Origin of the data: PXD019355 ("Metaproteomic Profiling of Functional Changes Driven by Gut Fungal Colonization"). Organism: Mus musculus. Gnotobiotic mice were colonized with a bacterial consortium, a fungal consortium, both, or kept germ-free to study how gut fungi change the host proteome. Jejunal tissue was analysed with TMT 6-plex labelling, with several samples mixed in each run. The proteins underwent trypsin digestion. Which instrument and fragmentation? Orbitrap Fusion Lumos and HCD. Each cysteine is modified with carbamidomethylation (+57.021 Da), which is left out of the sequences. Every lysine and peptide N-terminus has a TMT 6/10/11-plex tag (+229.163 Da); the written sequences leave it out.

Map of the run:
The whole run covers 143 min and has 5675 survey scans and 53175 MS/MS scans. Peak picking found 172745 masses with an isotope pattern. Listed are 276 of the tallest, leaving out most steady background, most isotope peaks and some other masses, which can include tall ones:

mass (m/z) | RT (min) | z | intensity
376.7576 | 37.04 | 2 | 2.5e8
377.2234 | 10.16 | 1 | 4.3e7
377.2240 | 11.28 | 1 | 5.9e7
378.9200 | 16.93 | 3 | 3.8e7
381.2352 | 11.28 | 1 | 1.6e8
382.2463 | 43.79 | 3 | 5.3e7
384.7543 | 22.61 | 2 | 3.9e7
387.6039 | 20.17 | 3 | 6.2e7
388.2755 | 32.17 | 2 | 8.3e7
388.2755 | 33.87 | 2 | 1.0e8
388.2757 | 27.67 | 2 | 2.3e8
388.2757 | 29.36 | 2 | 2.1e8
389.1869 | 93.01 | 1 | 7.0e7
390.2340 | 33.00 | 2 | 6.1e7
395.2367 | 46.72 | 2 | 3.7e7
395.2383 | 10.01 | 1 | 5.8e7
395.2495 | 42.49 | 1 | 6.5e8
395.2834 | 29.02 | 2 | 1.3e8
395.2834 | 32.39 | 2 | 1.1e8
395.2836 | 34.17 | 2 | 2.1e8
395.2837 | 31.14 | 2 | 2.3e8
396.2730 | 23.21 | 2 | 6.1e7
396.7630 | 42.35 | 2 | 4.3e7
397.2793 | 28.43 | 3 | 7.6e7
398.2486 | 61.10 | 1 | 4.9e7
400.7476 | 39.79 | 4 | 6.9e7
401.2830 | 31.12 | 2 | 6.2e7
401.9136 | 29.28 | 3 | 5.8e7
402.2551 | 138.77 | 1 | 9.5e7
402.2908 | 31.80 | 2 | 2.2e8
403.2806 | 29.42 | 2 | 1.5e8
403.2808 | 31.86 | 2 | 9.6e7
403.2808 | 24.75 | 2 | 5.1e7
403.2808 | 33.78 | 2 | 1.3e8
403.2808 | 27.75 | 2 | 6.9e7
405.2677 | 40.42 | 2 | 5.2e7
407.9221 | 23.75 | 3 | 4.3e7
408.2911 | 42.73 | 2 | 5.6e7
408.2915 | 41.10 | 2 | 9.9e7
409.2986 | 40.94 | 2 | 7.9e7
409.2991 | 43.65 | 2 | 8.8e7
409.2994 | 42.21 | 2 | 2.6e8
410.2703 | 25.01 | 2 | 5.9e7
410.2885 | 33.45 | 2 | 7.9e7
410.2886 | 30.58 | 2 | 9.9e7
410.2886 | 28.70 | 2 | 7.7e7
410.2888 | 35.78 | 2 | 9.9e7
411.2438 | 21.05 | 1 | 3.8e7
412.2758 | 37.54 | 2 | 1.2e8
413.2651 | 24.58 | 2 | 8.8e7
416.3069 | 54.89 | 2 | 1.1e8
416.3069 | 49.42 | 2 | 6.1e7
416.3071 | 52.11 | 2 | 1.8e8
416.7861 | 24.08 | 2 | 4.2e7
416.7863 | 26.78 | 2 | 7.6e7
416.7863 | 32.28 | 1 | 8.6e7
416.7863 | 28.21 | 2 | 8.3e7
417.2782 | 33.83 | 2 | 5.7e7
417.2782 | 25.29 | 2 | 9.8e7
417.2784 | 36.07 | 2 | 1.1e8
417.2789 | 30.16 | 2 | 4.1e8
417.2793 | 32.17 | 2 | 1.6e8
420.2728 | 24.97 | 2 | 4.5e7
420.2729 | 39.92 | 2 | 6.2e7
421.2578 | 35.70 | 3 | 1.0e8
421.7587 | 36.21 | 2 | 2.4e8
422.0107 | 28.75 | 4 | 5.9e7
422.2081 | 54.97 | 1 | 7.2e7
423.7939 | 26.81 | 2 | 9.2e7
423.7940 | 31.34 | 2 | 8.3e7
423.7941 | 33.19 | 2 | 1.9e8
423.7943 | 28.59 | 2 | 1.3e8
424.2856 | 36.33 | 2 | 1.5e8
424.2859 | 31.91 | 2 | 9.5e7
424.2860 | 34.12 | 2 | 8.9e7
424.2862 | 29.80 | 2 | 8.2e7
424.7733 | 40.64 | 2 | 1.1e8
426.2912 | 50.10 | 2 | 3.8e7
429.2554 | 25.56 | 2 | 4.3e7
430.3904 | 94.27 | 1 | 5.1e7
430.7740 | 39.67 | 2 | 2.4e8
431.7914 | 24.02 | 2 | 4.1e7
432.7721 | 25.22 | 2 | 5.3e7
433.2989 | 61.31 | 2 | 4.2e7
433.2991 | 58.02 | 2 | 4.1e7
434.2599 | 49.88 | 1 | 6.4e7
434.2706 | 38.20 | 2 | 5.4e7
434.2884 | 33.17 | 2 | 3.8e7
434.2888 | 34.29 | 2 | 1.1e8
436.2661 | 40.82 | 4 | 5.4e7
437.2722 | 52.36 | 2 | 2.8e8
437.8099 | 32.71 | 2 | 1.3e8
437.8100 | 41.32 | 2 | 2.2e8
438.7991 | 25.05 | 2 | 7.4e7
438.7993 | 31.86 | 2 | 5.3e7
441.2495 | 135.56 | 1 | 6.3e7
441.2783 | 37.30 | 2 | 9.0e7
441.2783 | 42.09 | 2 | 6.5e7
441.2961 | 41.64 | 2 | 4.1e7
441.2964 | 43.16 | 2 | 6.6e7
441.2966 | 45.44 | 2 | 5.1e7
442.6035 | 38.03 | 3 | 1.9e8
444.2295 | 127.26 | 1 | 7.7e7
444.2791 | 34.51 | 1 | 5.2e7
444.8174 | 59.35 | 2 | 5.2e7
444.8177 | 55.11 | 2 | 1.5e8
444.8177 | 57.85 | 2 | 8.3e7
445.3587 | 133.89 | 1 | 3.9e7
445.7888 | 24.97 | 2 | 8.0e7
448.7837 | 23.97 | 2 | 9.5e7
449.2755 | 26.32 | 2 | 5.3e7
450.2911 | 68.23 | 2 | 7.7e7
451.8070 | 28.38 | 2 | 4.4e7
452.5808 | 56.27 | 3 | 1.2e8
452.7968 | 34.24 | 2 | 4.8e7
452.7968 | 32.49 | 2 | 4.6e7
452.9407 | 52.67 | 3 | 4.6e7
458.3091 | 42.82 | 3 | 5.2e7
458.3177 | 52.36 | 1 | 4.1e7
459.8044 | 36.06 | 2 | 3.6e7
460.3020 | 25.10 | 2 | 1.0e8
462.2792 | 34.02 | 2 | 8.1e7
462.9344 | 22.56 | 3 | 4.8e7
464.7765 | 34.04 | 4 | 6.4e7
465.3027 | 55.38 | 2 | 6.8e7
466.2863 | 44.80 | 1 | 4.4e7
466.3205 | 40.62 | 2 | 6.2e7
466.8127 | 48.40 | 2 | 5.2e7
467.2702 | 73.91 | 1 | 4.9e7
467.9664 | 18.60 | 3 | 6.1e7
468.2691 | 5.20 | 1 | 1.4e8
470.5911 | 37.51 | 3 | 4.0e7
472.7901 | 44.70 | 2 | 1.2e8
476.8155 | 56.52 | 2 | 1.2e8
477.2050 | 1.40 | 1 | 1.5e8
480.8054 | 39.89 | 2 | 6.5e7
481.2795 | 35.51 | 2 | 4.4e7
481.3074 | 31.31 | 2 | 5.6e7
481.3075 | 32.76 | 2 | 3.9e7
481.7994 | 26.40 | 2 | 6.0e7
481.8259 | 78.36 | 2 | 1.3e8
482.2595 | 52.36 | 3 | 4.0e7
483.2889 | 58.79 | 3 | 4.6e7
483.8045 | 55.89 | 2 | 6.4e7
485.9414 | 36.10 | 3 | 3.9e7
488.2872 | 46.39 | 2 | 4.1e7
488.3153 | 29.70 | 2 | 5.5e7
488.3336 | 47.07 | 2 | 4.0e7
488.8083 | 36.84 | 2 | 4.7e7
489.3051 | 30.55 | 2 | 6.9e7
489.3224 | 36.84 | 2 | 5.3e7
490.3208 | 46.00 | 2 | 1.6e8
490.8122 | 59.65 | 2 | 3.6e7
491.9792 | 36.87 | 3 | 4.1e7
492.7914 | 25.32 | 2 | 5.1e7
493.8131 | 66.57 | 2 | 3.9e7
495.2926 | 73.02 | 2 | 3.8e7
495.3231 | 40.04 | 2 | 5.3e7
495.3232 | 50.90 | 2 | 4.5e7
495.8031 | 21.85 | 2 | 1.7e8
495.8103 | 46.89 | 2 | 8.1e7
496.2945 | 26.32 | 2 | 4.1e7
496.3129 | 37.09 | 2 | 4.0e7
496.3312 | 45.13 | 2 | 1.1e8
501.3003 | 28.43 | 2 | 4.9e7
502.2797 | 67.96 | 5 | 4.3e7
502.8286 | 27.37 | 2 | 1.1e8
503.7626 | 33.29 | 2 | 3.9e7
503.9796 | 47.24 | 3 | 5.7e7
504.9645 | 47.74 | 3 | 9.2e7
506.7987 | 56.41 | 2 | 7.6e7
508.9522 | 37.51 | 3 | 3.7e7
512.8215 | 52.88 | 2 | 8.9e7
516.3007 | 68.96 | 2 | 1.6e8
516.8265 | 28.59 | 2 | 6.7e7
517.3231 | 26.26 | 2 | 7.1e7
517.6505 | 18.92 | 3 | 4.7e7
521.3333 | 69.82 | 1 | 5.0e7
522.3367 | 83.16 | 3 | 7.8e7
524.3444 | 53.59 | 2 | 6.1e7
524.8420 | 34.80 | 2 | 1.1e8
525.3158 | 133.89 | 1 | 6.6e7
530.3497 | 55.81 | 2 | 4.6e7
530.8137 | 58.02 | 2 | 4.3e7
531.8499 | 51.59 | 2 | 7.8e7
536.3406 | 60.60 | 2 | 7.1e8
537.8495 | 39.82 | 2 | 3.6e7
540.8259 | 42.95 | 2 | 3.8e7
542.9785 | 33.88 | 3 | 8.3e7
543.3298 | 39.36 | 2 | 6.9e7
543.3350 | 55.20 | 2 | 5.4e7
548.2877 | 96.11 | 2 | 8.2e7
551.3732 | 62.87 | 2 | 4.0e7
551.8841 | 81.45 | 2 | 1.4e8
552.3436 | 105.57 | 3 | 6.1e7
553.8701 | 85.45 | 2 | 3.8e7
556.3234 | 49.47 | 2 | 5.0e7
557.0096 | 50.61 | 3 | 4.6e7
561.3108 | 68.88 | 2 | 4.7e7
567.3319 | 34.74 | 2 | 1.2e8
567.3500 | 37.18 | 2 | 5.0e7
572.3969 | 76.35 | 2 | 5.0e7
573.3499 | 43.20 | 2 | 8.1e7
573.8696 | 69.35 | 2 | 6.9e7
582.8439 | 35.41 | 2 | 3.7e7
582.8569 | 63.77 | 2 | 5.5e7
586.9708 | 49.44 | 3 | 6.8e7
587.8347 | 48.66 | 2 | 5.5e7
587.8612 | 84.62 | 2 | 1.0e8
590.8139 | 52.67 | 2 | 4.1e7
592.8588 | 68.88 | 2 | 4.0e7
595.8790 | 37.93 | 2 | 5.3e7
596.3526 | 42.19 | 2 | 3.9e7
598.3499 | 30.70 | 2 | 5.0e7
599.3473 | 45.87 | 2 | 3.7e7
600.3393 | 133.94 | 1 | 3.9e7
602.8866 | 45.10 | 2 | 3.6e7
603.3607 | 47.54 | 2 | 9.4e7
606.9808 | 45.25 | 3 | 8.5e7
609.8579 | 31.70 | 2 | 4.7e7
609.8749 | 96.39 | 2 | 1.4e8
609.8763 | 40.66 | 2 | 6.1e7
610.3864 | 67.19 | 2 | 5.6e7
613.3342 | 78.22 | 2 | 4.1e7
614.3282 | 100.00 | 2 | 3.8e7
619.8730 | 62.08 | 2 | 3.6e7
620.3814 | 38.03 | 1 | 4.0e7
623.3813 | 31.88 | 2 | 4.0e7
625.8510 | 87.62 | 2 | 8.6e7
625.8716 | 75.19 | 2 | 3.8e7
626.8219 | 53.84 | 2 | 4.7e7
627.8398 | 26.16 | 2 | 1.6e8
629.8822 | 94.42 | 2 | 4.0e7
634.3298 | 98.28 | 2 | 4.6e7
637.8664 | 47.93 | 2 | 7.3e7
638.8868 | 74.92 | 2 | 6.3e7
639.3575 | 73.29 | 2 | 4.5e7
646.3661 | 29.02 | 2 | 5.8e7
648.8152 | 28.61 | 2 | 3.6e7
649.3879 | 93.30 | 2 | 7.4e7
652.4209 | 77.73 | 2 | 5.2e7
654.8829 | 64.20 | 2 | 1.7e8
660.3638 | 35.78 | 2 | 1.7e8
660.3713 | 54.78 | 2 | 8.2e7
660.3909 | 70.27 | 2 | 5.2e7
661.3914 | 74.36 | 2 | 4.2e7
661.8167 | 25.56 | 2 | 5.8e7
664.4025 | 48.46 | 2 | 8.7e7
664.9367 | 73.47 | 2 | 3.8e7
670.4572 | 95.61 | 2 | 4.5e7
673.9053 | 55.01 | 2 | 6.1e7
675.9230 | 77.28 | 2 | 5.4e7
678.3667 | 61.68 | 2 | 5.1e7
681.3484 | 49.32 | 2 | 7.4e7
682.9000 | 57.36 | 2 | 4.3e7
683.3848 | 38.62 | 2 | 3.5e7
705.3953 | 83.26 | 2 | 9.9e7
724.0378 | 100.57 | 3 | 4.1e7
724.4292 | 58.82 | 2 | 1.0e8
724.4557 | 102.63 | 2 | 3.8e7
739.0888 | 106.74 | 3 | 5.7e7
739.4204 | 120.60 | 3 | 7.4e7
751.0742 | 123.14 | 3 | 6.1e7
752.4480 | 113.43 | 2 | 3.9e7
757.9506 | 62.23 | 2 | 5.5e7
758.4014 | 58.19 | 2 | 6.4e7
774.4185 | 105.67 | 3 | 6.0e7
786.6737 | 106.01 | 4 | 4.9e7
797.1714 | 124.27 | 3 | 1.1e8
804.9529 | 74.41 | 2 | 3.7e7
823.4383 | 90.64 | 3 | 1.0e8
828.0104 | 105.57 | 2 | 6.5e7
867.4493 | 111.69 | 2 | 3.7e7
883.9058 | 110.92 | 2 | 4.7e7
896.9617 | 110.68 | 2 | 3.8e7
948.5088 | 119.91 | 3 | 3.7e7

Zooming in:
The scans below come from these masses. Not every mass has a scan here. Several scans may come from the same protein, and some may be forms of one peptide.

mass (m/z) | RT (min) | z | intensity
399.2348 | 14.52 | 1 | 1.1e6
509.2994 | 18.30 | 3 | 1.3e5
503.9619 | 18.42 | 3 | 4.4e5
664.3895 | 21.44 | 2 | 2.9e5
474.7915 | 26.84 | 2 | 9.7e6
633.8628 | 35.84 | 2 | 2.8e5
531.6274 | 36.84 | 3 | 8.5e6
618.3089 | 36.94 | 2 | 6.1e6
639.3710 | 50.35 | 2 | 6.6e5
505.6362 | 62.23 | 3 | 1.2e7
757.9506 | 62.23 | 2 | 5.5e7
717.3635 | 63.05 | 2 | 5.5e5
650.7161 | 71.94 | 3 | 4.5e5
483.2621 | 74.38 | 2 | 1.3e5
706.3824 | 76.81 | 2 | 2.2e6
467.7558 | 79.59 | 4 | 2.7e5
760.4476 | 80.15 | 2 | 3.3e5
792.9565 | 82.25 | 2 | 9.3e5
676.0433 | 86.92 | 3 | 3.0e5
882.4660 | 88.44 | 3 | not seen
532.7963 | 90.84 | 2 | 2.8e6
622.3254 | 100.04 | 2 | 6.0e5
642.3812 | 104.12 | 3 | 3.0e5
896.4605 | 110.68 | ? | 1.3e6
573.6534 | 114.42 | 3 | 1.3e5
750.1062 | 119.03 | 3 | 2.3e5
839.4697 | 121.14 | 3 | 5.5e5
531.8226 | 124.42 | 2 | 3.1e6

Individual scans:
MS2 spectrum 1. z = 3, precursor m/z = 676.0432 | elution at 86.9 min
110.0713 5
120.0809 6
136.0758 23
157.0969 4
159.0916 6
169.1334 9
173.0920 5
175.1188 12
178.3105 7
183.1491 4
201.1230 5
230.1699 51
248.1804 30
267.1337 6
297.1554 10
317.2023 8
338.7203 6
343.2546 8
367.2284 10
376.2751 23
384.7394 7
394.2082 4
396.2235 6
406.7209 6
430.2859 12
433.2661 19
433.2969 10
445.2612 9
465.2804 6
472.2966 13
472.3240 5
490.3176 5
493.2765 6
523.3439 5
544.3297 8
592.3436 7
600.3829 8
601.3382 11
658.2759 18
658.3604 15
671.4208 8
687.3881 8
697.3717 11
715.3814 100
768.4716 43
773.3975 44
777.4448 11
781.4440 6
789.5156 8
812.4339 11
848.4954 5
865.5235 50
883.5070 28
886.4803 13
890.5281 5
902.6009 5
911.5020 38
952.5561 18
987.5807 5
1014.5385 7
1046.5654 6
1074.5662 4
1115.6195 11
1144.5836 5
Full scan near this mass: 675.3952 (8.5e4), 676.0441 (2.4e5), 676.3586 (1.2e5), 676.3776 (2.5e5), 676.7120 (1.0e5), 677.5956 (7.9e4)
Fragment assignments: {"y1 +R": 175.12, "y4 +VVV": 472.32, "y5 +Q": 600.38, "y6 +A": 671.42, "y7 +P": 768.47, "y7++": 384.74, "y8 +P": 865.52, "y8++": 433.27, "y9 +S": 952.56, "y10 +Y": 1115.62, "b1 +L": 343.25, "b2 +E": 472.30, "b3 +E": 601.34, "b4 +G": 658.36, "b5 +G": 715.38, "b6 +P": 812.43, "b7 +V": 911.50, "b8 +Y": 1074.57, "y8-NH3": 848.50, "b5-H2O": 697.37, "a5": 687.39, "a7": 883.51, "a8": 1046.57, "internal PAQ": 297.16, "internal PPAQ": 394.21, "internal PAQV": 396.22, "internal PPAQV": 493.28, "internal PPAQVV": 592.34, "immonium Y": 136.08, "cleaved tag": 230.17}
Suggested sequence: LEEGGPVYSPPAQVVVR (0.99)

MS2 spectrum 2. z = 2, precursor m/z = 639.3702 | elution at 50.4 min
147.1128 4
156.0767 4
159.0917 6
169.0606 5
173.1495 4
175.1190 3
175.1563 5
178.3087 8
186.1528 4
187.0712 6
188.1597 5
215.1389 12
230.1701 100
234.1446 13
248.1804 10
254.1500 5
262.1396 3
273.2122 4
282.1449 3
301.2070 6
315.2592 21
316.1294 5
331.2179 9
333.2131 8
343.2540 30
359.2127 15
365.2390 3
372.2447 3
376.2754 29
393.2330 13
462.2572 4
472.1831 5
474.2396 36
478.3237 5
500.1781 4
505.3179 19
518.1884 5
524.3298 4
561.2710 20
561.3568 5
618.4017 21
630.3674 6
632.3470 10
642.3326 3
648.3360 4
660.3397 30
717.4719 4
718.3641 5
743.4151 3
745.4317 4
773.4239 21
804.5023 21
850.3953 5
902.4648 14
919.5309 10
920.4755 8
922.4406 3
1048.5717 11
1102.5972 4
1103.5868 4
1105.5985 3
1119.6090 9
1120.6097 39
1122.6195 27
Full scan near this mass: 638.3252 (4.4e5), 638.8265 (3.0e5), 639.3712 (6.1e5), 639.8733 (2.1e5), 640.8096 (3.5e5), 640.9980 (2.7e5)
Fragment assignments: {"y1 +K": 376.28, "y2 +E": 505.32, "y3 +I": 618.40, "y4 +V": 717.47, "y5 +S": 804.50, "y6 +D": 919.53, "b1 +E": 359.21, "b2 +D": 474.24, "b3 +S": 561.27, "b4 +V": 660.34, "b5 +I": 773.42, "b6 +E": 902.46, "b4-H2O": 642.33, "a1": 331.22, "a4": 632.35, "a5": 745.43, "p-H2O++": 630.37, "cleaved tag": 230.17}
Suggested sequence: EDSVIEK (0.99)

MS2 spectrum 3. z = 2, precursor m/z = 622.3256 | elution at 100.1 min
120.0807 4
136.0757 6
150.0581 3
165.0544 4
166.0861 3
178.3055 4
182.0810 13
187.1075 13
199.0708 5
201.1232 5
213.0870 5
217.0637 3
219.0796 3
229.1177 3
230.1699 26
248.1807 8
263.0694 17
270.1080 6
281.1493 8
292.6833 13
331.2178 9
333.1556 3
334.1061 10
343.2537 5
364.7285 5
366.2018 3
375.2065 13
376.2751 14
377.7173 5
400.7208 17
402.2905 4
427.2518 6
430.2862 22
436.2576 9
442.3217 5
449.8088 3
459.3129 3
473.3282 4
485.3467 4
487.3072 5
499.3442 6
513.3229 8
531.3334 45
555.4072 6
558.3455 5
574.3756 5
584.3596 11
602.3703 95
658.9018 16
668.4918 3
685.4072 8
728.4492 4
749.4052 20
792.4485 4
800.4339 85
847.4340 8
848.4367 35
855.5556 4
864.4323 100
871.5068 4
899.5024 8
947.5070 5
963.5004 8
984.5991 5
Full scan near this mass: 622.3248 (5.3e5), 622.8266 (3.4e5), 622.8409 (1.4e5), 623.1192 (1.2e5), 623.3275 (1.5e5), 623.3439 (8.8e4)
Fragment assignments: {"y1 +Y": 182.08, "y2 +V": 281.15, "b1 +T": 331.22, "b2 +V": 430.29, "b3 +T": 531.33, "b4 +A": 602.37, "b5 +M(+15.99)": 749.41, "b6 +D": 864.43, "b7 +V": 963.50, "b3-H2O": 513.32, "b4-H2O": 584.36, "b5-CH4SO": 685.41, "b6-CH4SO": 800.43, "b7-CH4SO": 899.50, "a2": 402.29, "a4": 574.38, "internal VT": 201.12, "internal AM(+15.99)": 219.08, "internal M(+15.99)D": 263.07, "internal AM(+15.99)D": 334.11, "immonium Y": 136.08, "cleaved tag": 230.17}
Suggested sequence: TVTAM(+15.99)DVVY (0.99)

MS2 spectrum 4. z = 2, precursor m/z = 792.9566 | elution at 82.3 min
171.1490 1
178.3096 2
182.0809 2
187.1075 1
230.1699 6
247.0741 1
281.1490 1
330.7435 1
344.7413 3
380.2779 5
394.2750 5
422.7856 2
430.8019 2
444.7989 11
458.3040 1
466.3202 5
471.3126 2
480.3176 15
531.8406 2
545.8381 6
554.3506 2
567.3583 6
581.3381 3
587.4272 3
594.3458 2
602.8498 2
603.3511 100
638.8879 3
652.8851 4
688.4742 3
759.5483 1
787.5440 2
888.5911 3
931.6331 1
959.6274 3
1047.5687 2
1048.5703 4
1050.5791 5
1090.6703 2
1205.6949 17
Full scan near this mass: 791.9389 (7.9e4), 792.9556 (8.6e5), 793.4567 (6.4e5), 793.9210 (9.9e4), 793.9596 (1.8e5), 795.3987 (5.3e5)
Compared with scan 3, the neutral mass is about 341.26 Da heavier. The peaks in common include that scan's y1 and y2. Shifted by that mass: scan 3's b5 to 1090.67 (b6 here), b6 to 1205.69 (b7 here).
Fragment assignments: {"y1 +Y": 182.08, "y2 +V": 281.15, "b1 +K": 587.43, "b2 +T": 688.47, "b3 +V": 787.54, "b4 +T": 888.59, "b5 +A": 959.63, "b5++": 480.32, "b6 +M": 1090.67, "b6++": 545.84, "b7 +D": 1205.69, "b7++": 603.35, "b8++ +V": 652.89, "b5-H2O++": 471.31, "b7-H2O++": 594.35, "a3": 759.55, "a5": 931.63, "internal MD": 247.07, "cleaved tag": 230.17}
Suggested sequence: KTVTAMDVVY (0.99)

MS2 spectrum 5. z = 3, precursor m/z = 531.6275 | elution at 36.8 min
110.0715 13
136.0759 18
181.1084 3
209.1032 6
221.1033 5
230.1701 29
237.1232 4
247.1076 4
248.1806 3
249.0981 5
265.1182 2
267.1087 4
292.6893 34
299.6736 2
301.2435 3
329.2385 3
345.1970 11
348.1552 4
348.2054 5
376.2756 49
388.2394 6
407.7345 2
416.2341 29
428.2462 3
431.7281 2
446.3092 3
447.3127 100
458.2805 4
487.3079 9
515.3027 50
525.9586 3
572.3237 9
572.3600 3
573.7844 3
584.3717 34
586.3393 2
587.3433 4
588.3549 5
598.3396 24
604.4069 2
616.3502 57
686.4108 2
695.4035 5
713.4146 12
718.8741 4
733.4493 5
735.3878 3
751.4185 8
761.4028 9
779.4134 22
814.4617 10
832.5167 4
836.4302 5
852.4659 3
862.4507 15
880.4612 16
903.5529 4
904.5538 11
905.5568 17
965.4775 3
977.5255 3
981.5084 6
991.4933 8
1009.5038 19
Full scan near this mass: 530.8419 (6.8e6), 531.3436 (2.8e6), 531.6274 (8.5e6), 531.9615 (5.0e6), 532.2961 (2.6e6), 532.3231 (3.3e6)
Fragment assignments: {"y1 +K": 376.28, "y2 +A": 447.31, "y3 +H": 584.37, "y3++": 292.69, "y4 +E": 713.41, "y5 +T": 814.46, "y5++": 407.73, "y6 +Y": 977.53, "b1 +D": 345.20, "b2 +A": 416.23, "b3 +V": 515.30, "b4 +T": 616.35, "b5 +Y": 779.41, "b6 +T": 880.46, "b7 +E": 1009.50, "b8++ +H": 573.78, "y4-H2O": 695.40, "y4-H2O++": 348.21, "b4-H2O": 598.34, "b5-H2O": 761.40, "b6-H2O": 862.45, "b7-H2O": 991.49, "a2": 388.24, "a3": 487.31, "a4": 588.35, "a5": 751.42, "a6": 852.47, "a7": 981.51, "internal HA-CO": 181.11, "internal HA": 209.10, "internal TY-CO": 237.12, "internal TY-H2O": 247.11, "internal EH-H2O": 249.10, "internal TY": 265.12, "internal EH": 267.11, "immonium H": 110.07, "immonium Y": 136.08, "cleaved tag": 230.17}
Suggested sequence: DAVTYTEHAK (0.99)

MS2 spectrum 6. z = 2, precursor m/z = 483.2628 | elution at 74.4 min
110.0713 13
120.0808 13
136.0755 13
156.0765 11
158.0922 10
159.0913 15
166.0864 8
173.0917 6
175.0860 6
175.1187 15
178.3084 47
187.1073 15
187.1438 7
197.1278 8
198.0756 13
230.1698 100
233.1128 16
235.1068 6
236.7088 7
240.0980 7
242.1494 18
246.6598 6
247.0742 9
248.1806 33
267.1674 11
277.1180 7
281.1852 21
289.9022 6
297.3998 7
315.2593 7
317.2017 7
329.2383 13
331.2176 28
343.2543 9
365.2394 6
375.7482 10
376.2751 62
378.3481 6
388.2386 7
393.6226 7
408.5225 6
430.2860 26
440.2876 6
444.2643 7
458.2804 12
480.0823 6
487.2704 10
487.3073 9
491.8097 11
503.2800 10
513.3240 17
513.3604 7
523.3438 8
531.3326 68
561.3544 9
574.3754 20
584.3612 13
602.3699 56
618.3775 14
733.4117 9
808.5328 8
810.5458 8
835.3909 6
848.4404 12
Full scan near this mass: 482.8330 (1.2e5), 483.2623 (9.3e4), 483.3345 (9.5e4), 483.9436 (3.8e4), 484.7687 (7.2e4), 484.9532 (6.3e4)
Compared with scan 3, the neutral mass is about 278.13 Da lighter. The peaks in common include that scan's b1, b2, b3 and b4.
Fragment assignments: {"y2 +DV": 233.11, "b1 +T": 331.22, "b2 +V": 430.29, "b3 +T": 531.33, "b4 +A": 602.37, "b5 +M": 733.41, "b6 +D": 848.44, "b3-H2O": 513.32, "b4-H2O": 584.36, "a4": 574.38, "cleaved tag": 230.17}
Suggested sequence: TVTAMDV (0.98)

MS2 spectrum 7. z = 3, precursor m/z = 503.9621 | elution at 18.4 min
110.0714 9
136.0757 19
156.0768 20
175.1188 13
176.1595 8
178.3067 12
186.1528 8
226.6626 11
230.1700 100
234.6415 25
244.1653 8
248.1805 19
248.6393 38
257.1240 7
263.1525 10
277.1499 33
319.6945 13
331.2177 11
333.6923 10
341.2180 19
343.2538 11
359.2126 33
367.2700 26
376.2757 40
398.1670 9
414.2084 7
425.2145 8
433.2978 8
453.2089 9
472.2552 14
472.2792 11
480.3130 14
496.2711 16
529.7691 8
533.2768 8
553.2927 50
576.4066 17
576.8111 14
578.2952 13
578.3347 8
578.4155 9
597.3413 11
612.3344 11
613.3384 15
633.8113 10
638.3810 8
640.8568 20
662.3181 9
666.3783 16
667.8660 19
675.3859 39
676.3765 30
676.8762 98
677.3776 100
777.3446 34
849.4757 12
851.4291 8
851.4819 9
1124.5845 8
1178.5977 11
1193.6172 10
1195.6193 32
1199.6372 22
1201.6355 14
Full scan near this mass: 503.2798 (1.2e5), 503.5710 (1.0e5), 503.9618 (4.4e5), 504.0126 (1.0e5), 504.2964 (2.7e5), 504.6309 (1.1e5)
Fragment assignments: {"y1 +K": 376.28, "y2++ +K": 367.27, "y6++": 597.34, "b3 +SSE": 533.28, "b4 +E": 662.32, "b5 +D": 777.34, "cleaved tag": 230.17}
Suggested sequence: SSEEDKK (0.90)

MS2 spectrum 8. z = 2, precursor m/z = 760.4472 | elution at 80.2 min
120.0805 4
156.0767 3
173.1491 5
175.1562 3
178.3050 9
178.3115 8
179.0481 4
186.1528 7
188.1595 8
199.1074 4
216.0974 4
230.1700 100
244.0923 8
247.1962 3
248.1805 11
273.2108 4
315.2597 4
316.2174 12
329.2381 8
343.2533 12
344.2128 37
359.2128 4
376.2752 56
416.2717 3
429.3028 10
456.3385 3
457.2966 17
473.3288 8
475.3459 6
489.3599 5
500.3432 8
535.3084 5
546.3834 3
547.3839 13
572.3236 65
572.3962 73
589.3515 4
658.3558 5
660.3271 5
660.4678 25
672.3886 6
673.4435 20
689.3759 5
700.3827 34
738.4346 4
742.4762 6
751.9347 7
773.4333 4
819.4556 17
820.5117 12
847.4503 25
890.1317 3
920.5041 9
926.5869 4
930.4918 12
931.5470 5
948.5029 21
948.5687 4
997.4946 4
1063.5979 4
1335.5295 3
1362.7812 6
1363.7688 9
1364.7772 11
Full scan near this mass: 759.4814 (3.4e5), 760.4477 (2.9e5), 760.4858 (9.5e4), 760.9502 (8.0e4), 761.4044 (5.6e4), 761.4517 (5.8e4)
Fragment assignments: {"y1 +K": 376.28, "y2 +V": 475.35, "y3 +P": 572.40, "y4 +T": 673.44, "y5 +F": 820.51, "y6 +Q": 948.57, "y7 +D": 1063.60, "b1 +N": 344.21, "b2 +L": 457.30, "b3 +D": 572.32, "b4 +Q": 700.38, "b5 +F": 847.45, "b6 +T": 948.50, "y6-NH3": 931.55, "b6-H2O": 930.49, "a1": 316.22, "a2": 429.30, "a4": 672.39, "a5": 819.46, "a6": 920.50, "p-NH3++": 751.93, "internal TP": 199.11, "internal DQ-CO": 216.10, "internal DQ": 244.09, "immonium F": 120.08, "cleaved tag": 230.17}
Suggested sequence: NLDQFTPVK (0.99)

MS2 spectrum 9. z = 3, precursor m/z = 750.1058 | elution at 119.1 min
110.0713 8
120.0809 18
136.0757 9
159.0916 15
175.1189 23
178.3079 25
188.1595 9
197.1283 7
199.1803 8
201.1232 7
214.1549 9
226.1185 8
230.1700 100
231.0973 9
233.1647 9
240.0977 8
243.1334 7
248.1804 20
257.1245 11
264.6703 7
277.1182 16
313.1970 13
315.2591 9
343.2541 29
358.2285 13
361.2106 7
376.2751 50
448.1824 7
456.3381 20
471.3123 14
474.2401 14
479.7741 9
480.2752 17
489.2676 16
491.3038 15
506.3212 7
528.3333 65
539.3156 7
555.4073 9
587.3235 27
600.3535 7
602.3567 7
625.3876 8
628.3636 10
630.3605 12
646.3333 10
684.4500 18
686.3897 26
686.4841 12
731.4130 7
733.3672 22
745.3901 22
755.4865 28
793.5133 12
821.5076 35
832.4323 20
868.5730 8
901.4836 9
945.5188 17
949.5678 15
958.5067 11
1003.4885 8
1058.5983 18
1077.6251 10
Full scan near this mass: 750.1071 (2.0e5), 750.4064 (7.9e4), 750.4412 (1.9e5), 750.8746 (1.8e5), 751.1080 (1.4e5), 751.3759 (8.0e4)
Fragment assignments: {"y1 +R": 175.12, "y6": 646.33, "y7 +S": 733.37, "y8 +V": 832.43, "y9 +L": 945.52, "y10 +I": 1058.60, "b1 +Q": 358.23, "b2 +L": 471.31, "b3 +G": 528.33, "b4 +P": 625.39, "b6 +PV": 821.51, "b7 +Q": 949.57, "b8 +Q": 1077.63, "a6": 793.51, "cleaved tag": 230.17}
Suggested sequence: QLGPPVQQIILVSPMGVSR (0.99)

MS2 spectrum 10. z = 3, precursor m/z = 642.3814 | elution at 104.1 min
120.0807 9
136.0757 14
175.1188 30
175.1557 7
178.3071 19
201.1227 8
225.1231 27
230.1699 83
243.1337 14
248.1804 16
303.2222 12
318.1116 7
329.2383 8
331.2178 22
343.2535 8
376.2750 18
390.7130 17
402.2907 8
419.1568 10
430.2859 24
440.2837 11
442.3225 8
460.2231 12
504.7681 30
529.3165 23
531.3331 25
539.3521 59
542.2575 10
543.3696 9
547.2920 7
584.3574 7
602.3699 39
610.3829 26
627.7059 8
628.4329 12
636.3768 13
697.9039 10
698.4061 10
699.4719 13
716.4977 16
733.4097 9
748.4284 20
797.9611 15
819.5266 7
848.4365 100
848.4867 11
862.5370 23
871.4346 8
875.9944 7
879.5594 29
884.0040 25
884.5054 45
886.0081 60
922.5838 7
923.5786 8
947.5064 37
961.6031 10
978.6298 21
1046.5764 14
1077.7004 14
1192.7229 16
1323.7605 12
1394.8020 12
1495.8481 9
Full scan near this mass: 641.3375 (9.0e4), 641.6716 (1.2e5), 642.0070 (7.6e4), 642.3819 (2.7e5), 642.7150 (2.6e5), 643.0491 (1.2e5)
Against scan 6, the neutral mass is about 959.61 Da heavier. Recurring here: scan 6's b1, b2, b3, b4, b5 and b6. Moved by the same mass: scan 6's y2 to 1192.72 (y8 here).
Fragment assignments: {"y1 +R": 175.12, "y4 +ALK": 716.50, "y5 +Y": 879.56, "y5++": 440.28, "y6 +V": 978.63, "y7 +V": 1077.70, "y7++": 539.35, "y8 +D": 1192.72, "y9 +M": 1323.76, "y10 +A": 1394.80, "y10++": 697.90, "y11 +T": 1495.85, "y11++": 748.43, "y12++ +V": 797.96, "b1 +T": 331.22, "b2 +V": 430.29, "b3 +T": 531.33, "b4 +A": 602.37, "b5 +M": 733.41, "b6 +D": 848.44, "b7 +V": 947.51, "b8 +V": 1046.58, "y3-NH3": 628.43, "y4-NH3": 699.47, "y5-NH3": 862.54, "y6-NH3": 961.60, "b4-H2O": 584.36, "a1": 303.22, "a2": 402.29, "p-H2O+++": 636.38, "internal VT": 201.12, "internal AMD": 318.11, "internal TAMD": 419.16, "immonium Y": 136.08, "cleaved tag": 230.17, "y10++ 13C": 698.41}
Suggested sequence: TVTAMDVVYALKR (0.99)

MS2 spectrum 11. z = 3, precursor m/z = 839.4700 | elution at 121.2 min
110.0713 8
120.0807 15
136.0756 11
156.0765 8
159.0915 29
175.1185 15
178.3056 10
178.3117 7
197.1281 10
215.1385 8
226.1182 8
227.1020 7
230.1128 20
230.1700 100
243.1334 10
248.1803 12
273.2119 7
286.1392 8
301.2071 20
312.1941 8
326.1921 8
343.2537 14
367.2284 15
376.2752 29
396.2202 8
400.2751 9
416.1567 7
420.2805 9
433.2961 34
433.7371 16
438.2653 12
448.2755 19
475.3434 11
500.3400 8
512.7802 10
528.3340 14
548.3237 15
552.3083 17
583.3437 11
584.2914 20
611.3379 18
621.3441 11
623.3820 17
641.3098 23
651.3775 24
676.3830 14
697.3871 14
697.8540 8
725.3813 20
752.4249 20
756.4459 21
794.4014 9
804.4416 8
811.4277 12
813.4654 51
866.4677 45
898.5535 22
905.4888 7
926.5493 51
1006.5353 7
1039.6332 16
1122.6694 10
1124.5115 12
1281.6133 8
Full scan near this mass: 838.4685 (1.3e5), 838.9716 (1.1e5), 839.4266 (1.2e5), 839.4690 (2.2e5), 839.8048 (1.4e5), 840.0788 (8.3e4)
Fragment assignments: {"y1 +K": 376.28, "y2 +G": 433.30, "y3 +D": 548.32, "y4 +Q": 676.38, "y5 +Q": 804.44, "y6 +T": 905.49, "y7 +T": 1006.54, "b1 +I": 343.25, "b2 +G": 400.28, "b3 +Q": 528.33, "b5 +ID": 756.45, "b6 +G": 813.47, "b7 +L": 926.55, "b8 +I": 1039.63, "b9-H2O": 1122.67, "a3": 500.34, "a7": 898.55, "internal IDG": 286.14, "cleaved tag": 230.17}
Suggested sequence: IGQIDGLITQLETTQQDGK (0.99)

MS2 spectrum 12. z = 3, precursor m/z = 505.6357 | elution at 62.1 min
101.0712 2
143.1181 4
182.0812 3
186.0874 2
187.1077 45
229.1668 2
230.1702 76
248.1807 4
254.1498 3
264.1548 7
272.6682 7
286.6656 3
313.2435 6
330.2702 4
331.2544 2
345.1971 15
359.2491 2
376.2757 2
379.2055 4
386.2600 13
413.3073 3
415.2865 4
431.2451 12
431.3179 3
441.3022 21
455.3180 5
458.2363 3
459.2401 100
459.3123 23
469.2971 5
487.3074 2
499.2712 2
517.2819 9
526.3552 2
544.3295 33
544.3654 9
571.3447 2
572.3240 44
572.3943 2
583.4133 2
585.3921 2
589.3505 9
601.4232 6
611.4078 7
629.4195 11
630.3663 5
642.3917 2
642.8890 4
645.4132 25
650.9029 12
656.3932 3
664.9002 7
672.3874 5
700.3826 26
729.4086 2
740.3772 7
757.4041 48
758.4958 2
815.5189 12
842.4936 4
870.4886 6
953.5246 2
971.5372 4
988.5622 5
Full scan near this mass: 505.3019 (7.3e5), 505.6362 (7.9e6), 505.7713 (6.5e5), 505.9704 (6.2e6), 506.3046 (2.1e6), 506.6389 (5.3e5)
Fragment assignments: {"y2 +PA": 187.11, "y3 +K": 544.37, "y4 +T": 645.41, "y5 +I": 758.50, "y6 +G": 815.52, "b1 +D": 345.20, "b2 +N": 459.24, "b3 +I": 572.32, "b4 +Q": 700.38, "b5 +G": 757.40, "b6 +I": 870.49, "b7 +T": 971.54, "b8++ +K": 664.90, "y3-H2O": 526.36, "b5-NH3": 740.38, "b7-H2O": 953.52, "b8-NH3++": 656.39, "a2": 431.25, "a3": 544.33, "a4": 672.39, "a5": 729.41, "a6": 842.49, "internal QG": 186.09, "internal TK-CO": 431.32, "internal TK-H2O": 441.30, "internal KP": 455.32, "internal TK": 459.31, "internal ITK": 572.39, "internal GITK": 629.42, "immonium Q": 101.07, "cleaved tag": 230.17}
Suggested sequence: DNIQGITKPA (0.99)

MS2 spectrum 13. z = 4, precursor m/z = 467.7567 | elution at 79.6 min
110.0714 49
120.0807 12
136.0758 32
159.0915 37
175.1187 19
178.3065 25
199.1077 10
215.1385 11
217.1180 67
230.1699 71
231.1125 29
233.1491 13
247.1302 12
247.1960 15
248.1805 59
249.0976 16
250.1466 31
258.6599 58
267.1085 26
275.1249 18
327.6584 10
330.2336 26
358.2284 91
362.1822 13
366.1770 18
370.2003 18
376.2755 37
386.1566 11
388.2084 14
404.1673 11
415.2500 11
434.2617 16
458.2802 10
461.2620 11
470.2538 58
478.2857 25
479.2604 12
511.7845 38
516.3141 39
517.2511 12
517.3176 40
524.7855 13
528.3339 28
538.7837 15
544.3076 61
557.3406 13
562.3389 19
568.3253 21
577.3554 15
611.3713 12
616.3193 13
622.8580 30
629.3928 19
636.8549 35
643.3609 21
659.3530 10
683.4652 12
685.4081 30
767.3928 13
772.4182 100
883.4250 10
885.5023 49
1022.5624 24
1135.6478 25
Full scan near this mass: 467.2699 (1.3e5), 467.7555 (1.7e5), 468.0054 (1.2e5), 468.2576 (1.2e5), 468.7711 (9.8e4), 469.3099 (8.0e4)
Fragment assignments: {"y2 +PT": 217.12, "b1 +Q": 358.23, "b2 +W": 544.31, "b4 +LD": 772.42, "b5 +L": 885.50, "b6 +H": 1022.56, "b6++": 511.78, "b7 +L": 1135.65, "b7++": 568.33, "b8++ +H": 636.85, "y2-H2O": 199.11, "a1": 330.23, "a2": 516.31, "a3": 629.39, "internal HH-CO": 247.13, "internal HE-H2O": 249.10, "internal HE": 267.11, "internal HH": 275.12, "internal DLH": 366.18, "internal HHE-H2O": 386.16, "internal HLH": 388.21, "internal HHE": 404.17, "internal LDLH": 479.26, "internal LHHE": 517.25, "immonium H": 110.07, "immonium W": 159.09, "cleaved tag": 230.17}
Suggested sequence: QWLDLHLHHEIPT (0.99)

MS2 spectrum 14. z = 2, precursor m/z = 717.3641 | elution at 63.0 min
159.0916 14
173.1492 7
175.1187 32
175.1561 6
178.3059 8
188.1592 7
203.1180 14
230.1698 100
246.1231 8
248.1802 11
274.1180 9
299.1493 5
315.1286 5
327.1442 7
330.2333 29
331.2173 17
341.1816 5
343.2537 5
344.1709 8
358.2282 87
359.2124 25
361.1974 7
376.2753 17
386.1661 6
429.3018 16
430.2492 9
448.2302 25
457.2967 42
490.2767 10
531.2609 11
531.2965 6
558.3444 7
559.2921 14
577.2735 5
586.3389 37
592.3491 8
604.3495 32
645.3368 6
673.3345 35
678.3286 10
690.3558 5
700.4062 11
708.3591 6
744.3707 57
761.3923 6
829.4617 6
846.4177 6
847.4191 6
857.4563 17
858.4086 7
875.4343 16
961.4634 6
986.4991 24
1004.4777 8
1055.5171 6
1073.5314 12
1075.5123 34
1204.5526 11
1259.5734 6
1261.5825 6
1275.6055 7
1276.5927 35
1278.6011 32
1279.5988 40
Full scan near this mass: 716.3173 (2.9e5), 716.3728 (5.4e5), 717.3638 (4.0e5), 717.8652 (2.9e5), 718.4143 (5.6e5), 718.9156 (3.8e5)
Fragment assignments: {"y1 +R": 175.12, "y2 +W": 361.20, "y3 +S": 448.23, "y4 +E": 577.27, "y5 +I": 690.36, "y6 +A": 761.39, "y7 +N": 875.43, "y8 +E": 1004.48, "y9 +A": 1075.51, "b1 +E": 359.21, "b2 +A": 430.25, "b3 +E": 559.29, "b4 +N": 673.33, "b5 +A": 744.37, "b6 +I": 857.46, "b7 +E": 986.50, "b8 +S": 1073.53, "y2-NH3": 344.17, "y7-NH3": 858.41, "b8-H2O": 1055.52, "a1": 331.22, "a3": 531.30, "a4": 645.34, "a6": 829.46, "p-H2O++": 708.36, "internal AEN": 315.13, "internal AENA": 386.17, "immonium W": 159.09, "cleaved tag": 230.17}
Suggested sequence: EAENAIESWR (0.99)

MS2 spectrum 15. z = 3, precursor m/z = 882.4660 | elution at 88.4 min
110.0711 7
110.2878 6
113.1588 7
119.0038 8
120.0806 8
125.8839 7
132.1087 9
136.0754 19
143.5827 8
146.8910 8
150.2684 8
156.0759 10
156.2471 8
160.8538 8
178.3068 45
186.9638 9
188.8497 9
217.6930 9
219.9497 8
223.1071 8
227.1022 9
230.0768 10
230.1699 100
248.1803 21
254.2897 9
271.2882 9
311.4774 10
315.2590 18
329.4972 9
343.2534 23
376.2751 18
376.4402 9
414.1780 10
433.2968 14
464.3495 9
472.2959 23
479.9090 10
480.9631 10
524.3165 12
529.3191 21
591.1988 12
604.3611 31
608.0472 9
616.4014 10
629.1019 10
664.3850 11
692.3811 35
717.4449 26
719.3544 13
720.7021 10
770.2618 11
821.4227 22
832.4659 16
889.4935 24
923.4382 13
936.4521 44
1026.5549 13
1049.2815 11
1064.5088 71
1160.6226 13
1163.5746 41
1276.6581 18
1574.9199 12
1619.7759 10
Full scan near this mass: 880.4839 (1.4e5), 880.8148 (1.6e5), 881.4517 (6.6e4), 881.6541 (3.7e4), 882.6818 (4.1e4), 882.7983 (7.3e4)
Fragment assignments: {"y1 +K": 376.28, "y2 +G": 433.30, "y4 +GN": 604.36, "y5 +L": 717.44, "y6 +D": 832.47, "y7 +G": 889.49, "y8 +H": 1026.55, "b1 +I": 343.25, "b2 +E": 472.30, "b3 +G": 529.32, "b4 +Y": 692.38, "b5 +E": 821.42, "b6 +D": 936.45, "b7 +Q": 1064.51, "b8 +V": 1163.57, "b9 +L": 1276.66, "a1": 315.26, "a4": 664.39, "immonium H": 110.07, "immonium Y": 136.08, "cleaved tag": 230.17}
Suggested sequence: IEGYEDQVLITEHGDLGNGK (0.99)

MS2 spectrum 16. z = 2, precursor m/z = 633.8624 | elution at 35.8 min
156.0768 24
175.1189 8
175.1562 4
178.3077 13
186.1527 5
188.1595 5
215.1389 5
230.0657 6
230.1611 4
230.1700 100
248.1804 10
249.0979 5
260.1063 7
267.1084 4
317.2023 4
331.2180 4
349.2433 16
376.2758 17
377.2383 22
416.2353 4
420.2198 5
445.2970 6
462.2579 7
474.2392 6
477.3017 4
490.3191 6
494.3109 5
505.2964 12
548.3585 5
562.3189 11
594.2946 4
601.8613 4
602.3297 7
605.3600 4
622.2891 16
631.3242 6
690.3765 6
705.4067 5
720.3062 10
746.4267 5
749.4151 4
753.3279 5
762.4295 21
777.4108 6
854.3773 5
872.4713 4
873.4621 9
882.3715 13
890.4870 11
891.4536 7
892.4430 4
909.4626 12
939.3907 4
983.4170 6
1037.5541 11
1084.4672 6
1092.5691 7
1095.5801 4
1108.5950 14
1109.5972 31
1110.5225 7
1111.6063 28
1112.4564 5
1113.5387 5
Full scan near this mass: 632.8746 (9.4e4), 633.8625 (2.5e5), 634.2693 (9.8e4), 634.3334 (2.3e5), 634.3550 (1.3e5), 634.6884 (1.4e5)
Fragment assignments: {"y1 +K": 376.28, "y2 +N": 490.32, "y5 +AGS": 705.41, "y6 +G": 762.43, "y7 +Q": 890.49, "b1 +F": 377.24, "b2 +Q": 505.30, "b3 +G": 562.32, "b5 +AG": 690.38, "b6 +S": 777.41, "b7 +N": 891.45, "y7-H2O": 872.47, "y7-NH3": 873.46, "a1": 349.24, "a2": 477.30, "a6": 749.42, "cleaved tag": 230.17}
Suggested sequence: FQGAGSNK (0.99)

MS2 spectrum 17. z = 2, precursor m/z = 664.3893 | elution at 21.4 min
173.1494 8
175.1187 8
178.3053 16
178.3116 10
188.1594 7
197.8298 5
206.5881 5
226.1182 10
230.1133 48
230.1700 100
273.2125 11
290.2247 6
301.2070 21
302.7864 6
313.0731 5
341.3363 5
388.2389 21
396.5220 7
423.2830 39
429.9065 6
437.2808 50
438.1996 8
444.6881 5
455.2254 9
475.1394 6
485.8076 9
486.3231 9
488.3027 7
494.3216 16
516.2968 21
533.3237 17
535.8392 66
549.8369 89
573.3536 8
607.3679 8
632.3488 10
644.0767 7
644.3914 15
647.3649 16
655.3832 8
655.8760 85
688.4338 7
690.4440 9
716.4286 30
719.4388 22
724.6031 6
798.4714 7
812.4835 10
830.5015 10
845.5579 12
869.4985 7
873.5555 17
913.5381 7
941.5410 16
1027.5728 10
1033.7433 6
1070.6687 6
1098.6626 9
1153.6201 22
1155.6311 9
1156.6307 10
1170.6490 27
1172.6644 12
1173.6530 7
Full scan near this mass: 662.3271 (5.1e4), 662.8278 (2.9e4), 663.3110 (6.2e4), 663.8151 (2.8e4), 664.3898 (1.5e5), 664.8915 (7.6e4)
Fragment assignments: {"y2 +PN": 230.11, "y4 +PQ": 455.23, "y5 +K": 812.48, "y7 +SQ": 1027.57, "b1 +A": 301.21, "b2 +S": 388.24, "b3 +Q": 516.30, "b4 +K": 873.56, "b4++": 437.28, "b5++ +P": 485.81, "b6 +Q": 1098.66, "b6++": 549.84, "y4-NH3": 438.20, "a1": 273.21, "a3": 488.30, "a4": 845.56, "a6": 1070.67, "p-H2O++": 655.38, "p-NH3++": 655.88, "internal SQK": 573.35, "cleaved tag": 230.17}
Suggested sequence: ASQKPQPN (0.98)

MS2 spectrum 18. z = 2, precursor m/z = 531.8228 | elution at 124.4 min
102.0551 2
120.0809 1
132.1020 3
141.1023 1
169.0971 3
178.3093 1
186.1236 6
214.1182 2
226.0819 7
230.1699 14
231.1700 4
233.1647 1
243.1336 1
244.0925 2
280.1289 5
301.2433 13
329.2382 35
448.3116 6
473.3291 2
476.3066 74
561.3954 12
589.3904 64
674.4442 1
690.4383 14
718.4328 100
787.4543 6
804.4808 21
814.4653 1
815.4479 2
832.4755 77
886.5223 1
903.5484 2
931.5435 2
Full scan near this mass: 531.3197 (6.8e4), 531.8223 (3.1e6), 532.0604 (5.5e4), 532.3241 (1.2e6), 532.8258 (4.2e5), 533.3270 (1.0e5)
Fragment assignments: {"y1 +I": 132.10, "y2 +V": 231.17, "b1 +V": 329.24, "b2 +F": 476.31, "b3 +L": 589.39, "b4 +E": 718.43, "b5 +N": 832.48, "b6 +V": 931.54, "b5-H2O": 814.47, "b5-NH3": 815.45, "a1": 301.24, "a2": 448.31, "a3": 561.40, "a4": 690.44, "a5": 804.48, "a6": 903.55, "internal NV-CO": 186.12, "internal NV": 214.12, "internal EN-H2O": 226.08, "internal LE": 243.13, "internal EN": 244.09, "immonium E": 102.06, "immonium F": 120.08, "cleaved tag": 230.17}
Suggested sequence: VFLENVI (0.99)

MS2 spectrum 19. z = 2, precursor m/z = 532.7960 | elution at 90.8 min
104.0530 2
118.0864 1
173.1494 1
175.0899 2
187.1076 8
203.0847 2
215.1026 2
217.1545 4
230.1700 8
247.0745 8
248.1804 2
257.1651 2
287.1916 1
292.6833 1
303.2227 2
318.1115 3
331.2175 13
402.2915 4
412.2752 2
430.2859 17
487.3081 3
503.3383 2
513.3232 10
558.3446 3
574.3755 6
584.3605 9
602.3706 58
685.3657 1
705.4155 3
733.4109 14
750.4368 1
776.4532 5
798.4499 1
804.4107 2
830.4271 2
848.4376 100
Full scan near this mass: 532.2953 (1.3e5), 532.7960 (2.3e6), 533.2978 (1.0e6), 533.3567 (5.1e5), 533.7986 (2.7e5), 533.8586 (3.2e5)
Against scan 6, this peptide measures about 99.07 Da heavier. Shared peaks include scan 6's b1, b2, b4, b5 and b6.
Fragment assignments: {"y1 +V": 118.09, "y2 +V": 217.15, "b1 +T": 331.22, "b2 +V": 430.29, "b4 +TA": 602.37, "b5 +M": 733.41, "b6 +D": 848.44, "b2-H2O": 412.28, "b3-H2O": 513.32, "b4-H2O": 584.36, "b6-H2O": 830.43, "a1": 303.22, "a2": 402.29, "a3": 503.34, "a4": 574.38, "a5": 705.42, "internal AM-CO": 175.09, "internal DV-CO": 187.11, "internal AM": 203.08, "internal DV": 215.10, "internal MD": 247.07, "internal AMD": 318.11, "immonium M": 104.05, "cleaved tag": 230.17}
Suggested sequence: TVTAMDVV (0.99)

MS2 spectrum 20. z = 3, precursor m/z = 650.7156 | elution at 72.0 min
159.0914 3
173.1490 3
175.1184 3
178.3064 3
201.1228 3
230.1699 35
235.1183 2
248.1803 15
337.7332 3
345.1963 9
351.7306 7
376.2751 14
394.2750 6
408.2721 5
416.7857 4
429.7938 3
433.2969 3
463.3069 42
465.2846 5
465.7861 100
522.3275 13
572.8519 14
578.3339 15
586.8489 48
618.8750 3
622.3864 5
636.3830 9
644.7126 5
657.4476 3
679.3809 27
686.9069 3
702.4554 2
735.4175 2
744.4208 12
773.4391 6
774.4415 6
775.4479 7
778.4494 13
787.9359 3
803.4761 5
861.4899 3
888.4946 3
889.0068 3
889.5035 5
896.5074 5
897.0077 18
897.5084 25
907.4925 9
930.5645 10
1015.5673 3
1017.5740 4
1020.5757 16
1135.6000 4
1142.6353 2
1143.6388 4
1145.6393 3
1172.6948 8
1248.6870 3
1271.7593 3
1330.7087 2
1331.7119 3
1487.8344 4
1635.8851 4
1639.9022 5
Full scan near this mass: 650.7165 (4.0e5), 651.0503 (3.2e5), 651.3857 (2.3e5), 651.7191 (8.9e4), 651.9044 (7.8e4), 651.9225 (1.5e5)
Fragment assignments: {"y1 +K": 376.28, "y2 +S": 463.31, "y3 +D": 578.33, "y4 +T": 679.38, "y5 +V": 778.45, "y6 +E": 907.49, "y7 +L": 1020.58, "y8 +D": 1135.60, "y9 +L": 1248.69, "y10++ +K": 803.48, "b1 +D": 345.20, "b2 +K": 702.46, "b2++": 351.73, "b3++ +L": 408.27, "b4 +D": 930.56, "b4++": 465.79, "b5++ +L": 522.33, "b6 +E": 1172.69, "b6++": 586.85, "b7 +V": 1271.76, "b7++": 636.38, "b8++ +T": 686.91, "b9 +D": 1487.83, "b9++": 744.42, "b10++ +S": 787.94, "b9-H2O++": 735.42, "p-H2O+++": 644.71, "internal VT": 201.12, "cleaved tag": 230.17}
Suggested sequence: DKLDLEVTDSK (0.99)

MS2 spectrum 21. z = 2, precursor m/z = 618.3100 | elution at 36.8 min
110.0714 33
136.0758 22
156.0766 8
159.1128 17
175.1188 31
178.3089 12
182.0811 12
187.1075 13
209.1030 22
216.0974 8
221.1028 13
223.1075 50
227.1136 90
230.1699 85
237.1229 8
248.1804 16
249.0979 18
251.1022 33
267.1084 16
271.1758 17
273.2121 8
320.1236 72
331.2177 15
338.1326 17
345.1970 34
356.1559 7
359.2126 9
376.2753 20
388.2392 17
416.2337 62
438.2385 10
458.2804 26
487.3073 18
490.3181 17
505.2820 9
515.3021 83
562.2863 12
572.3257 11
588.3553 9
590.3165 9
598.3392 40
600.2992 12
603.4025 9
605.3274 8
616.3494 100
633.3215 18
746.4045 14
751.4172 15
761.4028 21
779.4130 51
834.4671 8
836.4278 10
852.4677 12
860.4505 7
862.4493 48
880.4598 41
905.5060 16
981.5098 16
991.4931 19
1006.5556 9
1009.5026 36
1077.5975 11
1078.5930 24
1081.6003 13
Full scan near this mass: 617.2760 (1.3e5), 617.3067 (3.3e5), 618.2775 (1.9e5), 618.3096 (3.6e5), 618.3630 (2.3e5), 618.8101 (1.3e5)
Against scan 5, this peptide measures about 357.26 Da lighter. Recurring here: that scan's b1, b2, b3, b4, b5, b6 and b7. Moved by the same mass: scan 5's y3 to 227.11 (y2 here), y4 to 356.16 (y3 here).
Fragment assignments: {"y2 +HA": 227.11, "y3 +E": 356.16, "b1 +D": 345.20, "b2 +A": 416.23, "b3 +V": 515.30, "b4 +T": 616.35, "b5 +Y": 779.41, "b6 +T": 880.46, "b7 +E": 1009.50, "y2-H2O": 209.10, "b4-H2O": 598.34, "b5-H2O": 761.40, "b6-H2O": 862.45, "b7-H2O": 991.49, "a2": 388.24, "a3": 487.31, "a4": 588.36, "a5": 751.42, "a6": 852.47, "a7": 981.51, "internal EH-H2O": 249.10, "internal EH": 267.11, "immonium H": 110.07, "immonium Y": 136.08, "cleaved tag": 230.17}
Suggested sequence: DAVTYTEHA (0.99)

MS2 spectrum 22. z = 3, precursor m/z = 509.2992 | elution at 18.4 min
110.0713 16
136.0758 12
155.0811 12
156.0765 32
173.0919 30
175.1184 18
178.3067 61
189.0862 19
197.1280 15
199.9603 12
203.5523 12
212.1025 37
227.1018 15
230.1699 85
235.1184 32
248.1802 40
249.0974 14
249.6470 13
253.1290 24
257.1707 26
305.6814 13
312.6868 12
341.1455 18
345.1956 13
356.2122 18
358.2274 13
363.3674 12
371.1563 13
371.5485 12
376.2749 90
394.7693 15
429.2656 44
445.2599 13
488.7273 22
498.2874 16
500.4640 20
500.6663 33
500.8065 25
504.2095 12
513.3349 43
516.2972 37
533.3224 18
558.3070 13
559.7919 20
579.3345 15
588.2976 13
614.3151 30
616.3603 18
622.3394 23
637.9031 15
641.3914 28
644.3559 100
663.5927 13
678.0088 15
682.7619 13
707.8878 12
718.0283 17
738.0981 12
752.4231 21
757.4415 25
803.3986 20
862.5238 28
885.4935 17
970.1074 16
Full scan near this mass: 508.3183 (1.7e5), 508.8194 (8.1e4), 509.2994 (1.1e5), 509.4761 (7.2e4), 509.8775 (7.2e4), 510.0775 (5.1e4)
Fragment assignments: {"y1 +K": 376.27, "y2 +H": 513.33, "y2++": 257.17, "y3 +Q": 641.39, "b1 +Q": 358.23, "b2 +A": 429.27, "b3 +S": 516.30, "b4 +Q": 644.36, "b5 +I": 757.44, "b6 +Q": 885.49, "y3-NH3++": 312.69, "y4-NH3": 752.42, "b3-H2O": 498.29, "a4": 616.36, "immonium H": 110.07, "cleaved tag": 230.17}
Suggested sequence: QASQIQQHK (0.99)

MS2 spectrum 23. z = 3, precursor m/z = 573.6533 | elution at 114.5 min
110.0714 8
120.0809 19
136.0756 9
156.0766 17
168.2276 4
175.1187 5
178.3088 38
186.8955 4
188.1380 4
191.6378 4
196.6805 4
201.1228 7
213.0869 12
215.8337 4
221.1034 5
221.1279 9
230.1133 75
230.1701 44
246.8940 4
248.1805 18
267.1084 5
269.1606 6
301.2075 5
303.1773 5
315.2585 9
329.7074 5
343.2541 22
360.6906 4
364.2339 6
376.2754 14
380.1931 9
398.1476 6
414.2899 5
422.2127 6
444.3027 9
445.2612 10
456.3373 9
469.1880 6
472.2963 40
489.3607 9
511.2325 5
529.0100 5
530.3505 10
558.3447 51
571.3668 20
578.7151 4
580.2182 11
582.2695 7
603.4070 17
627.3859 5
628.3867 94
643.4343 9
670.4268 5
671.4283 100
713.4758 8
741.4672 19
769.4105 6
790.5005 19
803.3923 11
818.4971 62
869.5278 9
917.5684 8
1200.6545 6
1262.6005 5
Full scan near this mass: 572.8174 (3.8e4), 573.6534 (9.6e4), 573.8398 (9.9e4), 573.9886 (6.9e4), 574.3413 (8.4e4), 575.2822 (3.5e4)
Fragment assignments: {"y1 +H": 156.08, "y2 +I": 269.16, "b1 +L": 343.25, "b2 +E": 472.30, "b3 +V": 571.37, "b4 +G": 628.39, "b5 +I": 741.47, "b6 +Q": 869.53, "b9 +AME": 1200.65, "y3-H2O": 364.23, "a1": 315.26, "a2": 444.30, "a5": 713.48, "internal EHL": 380.19, "internal MEH": 398.15, "internal AMEH": 469.19, "internal MEHL": 511.23, "immonium H": 110.07, "cleaved tag": 230.17}
Suggested sequence: LEVGIQAMEHLIH (0.99)

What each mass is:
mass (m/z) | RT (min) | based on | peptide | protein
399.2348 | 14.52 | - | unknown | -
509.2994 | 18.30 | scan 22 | QASQIQQHK | Uso1
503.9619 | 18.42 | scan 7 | SSEEDKK | Uso1 (or a close relative)
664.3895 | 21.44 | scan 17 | ASQKPQPN | Uso1
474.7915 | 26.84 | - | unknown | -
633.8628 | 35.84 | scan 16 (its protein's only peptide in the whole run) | FQGAGSNK | Ilf3 (rests on one peptide)
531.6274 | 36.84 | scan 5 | DAVTYTEHAK | H4c1
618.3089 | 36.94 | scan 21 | DAVTYTEHA | H4c1
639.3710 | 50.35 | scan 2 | EDSVIEK | Letm1
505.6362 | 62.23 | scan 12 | DNIQGITKPA | H4c1
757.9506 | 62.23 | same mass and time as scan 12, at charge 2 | DNIQGITKPA | H4c1
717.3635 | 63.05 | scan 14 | EAENAIESWR | Capza2
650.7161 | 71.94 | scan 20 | DKLDLEVTDSK | Uso1
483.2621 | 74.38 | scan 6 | TVTAMDV | H4c1
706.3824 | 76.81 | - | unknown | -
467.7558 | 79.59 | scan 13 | QWLDLHLHHEIPT | Letm1
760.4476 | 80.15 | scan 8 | NLDQFTPVK | Capza2
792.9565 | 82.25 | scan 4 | KTVTAMDVVY | H4c1
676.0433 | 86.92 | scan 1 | LEEGGPVYSPPAQVVVR | Letm1
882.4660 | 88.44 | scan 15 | IEGYEDQVLITEHGDLGNGK | Capza2
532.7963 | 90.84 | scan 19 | TVTAMDVV | H4c1
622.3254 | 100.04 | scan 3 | TVTAM(+15.99)DVVY | H4c1
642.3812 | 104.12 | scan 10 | TVTAMDVVYALKR | H4c1
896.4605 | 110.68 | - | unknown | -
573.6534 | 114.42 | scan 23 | LEVGIQAMEHLIH | Uso1
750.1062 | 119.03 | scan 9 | QLGPPVQQIILVSPMGVSR | Uso1
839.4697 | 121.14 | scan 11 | IGQIDGLITQLETTQQDGK | Letm1
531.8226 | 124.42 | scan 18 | VFLENVI | H4c1

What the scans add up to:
- Scans 1, 2, 11 and 13: 4 peptides of Mitochondrial proton/calcium exchanger protein (Letm1, Q9Z2I0). These scans cover residues 115-121, 133-149, 399-411 and 615-633 of its 738 residues.
- Scans 3, 4, 5, 6, 10, 12, 18, 19 and 21: 9 peptides of Histone H4 (H4c1, P62806). These scans cover residues 25-34, 61-67, 69-78 and 80-93 of its 103 residues.
- Scans 7, 9, 17, 20, 22 and 23: 6 peptides of General vesicular transport factor p115 (Uso1, Q9Z1Z0). These scans cover residues 55-67, 152-170, 593-600, 631-637, 690-698 and 893-903 of its 959 residues. 1 of the peptides could also come from a close relative.
- Scans 8, 14 and 15: 3 peptides of F-actin-capping protein subunit alpha-2 (Capza2, P47754). These scans cover residues 58-86 and 112-121 of its 286 residues.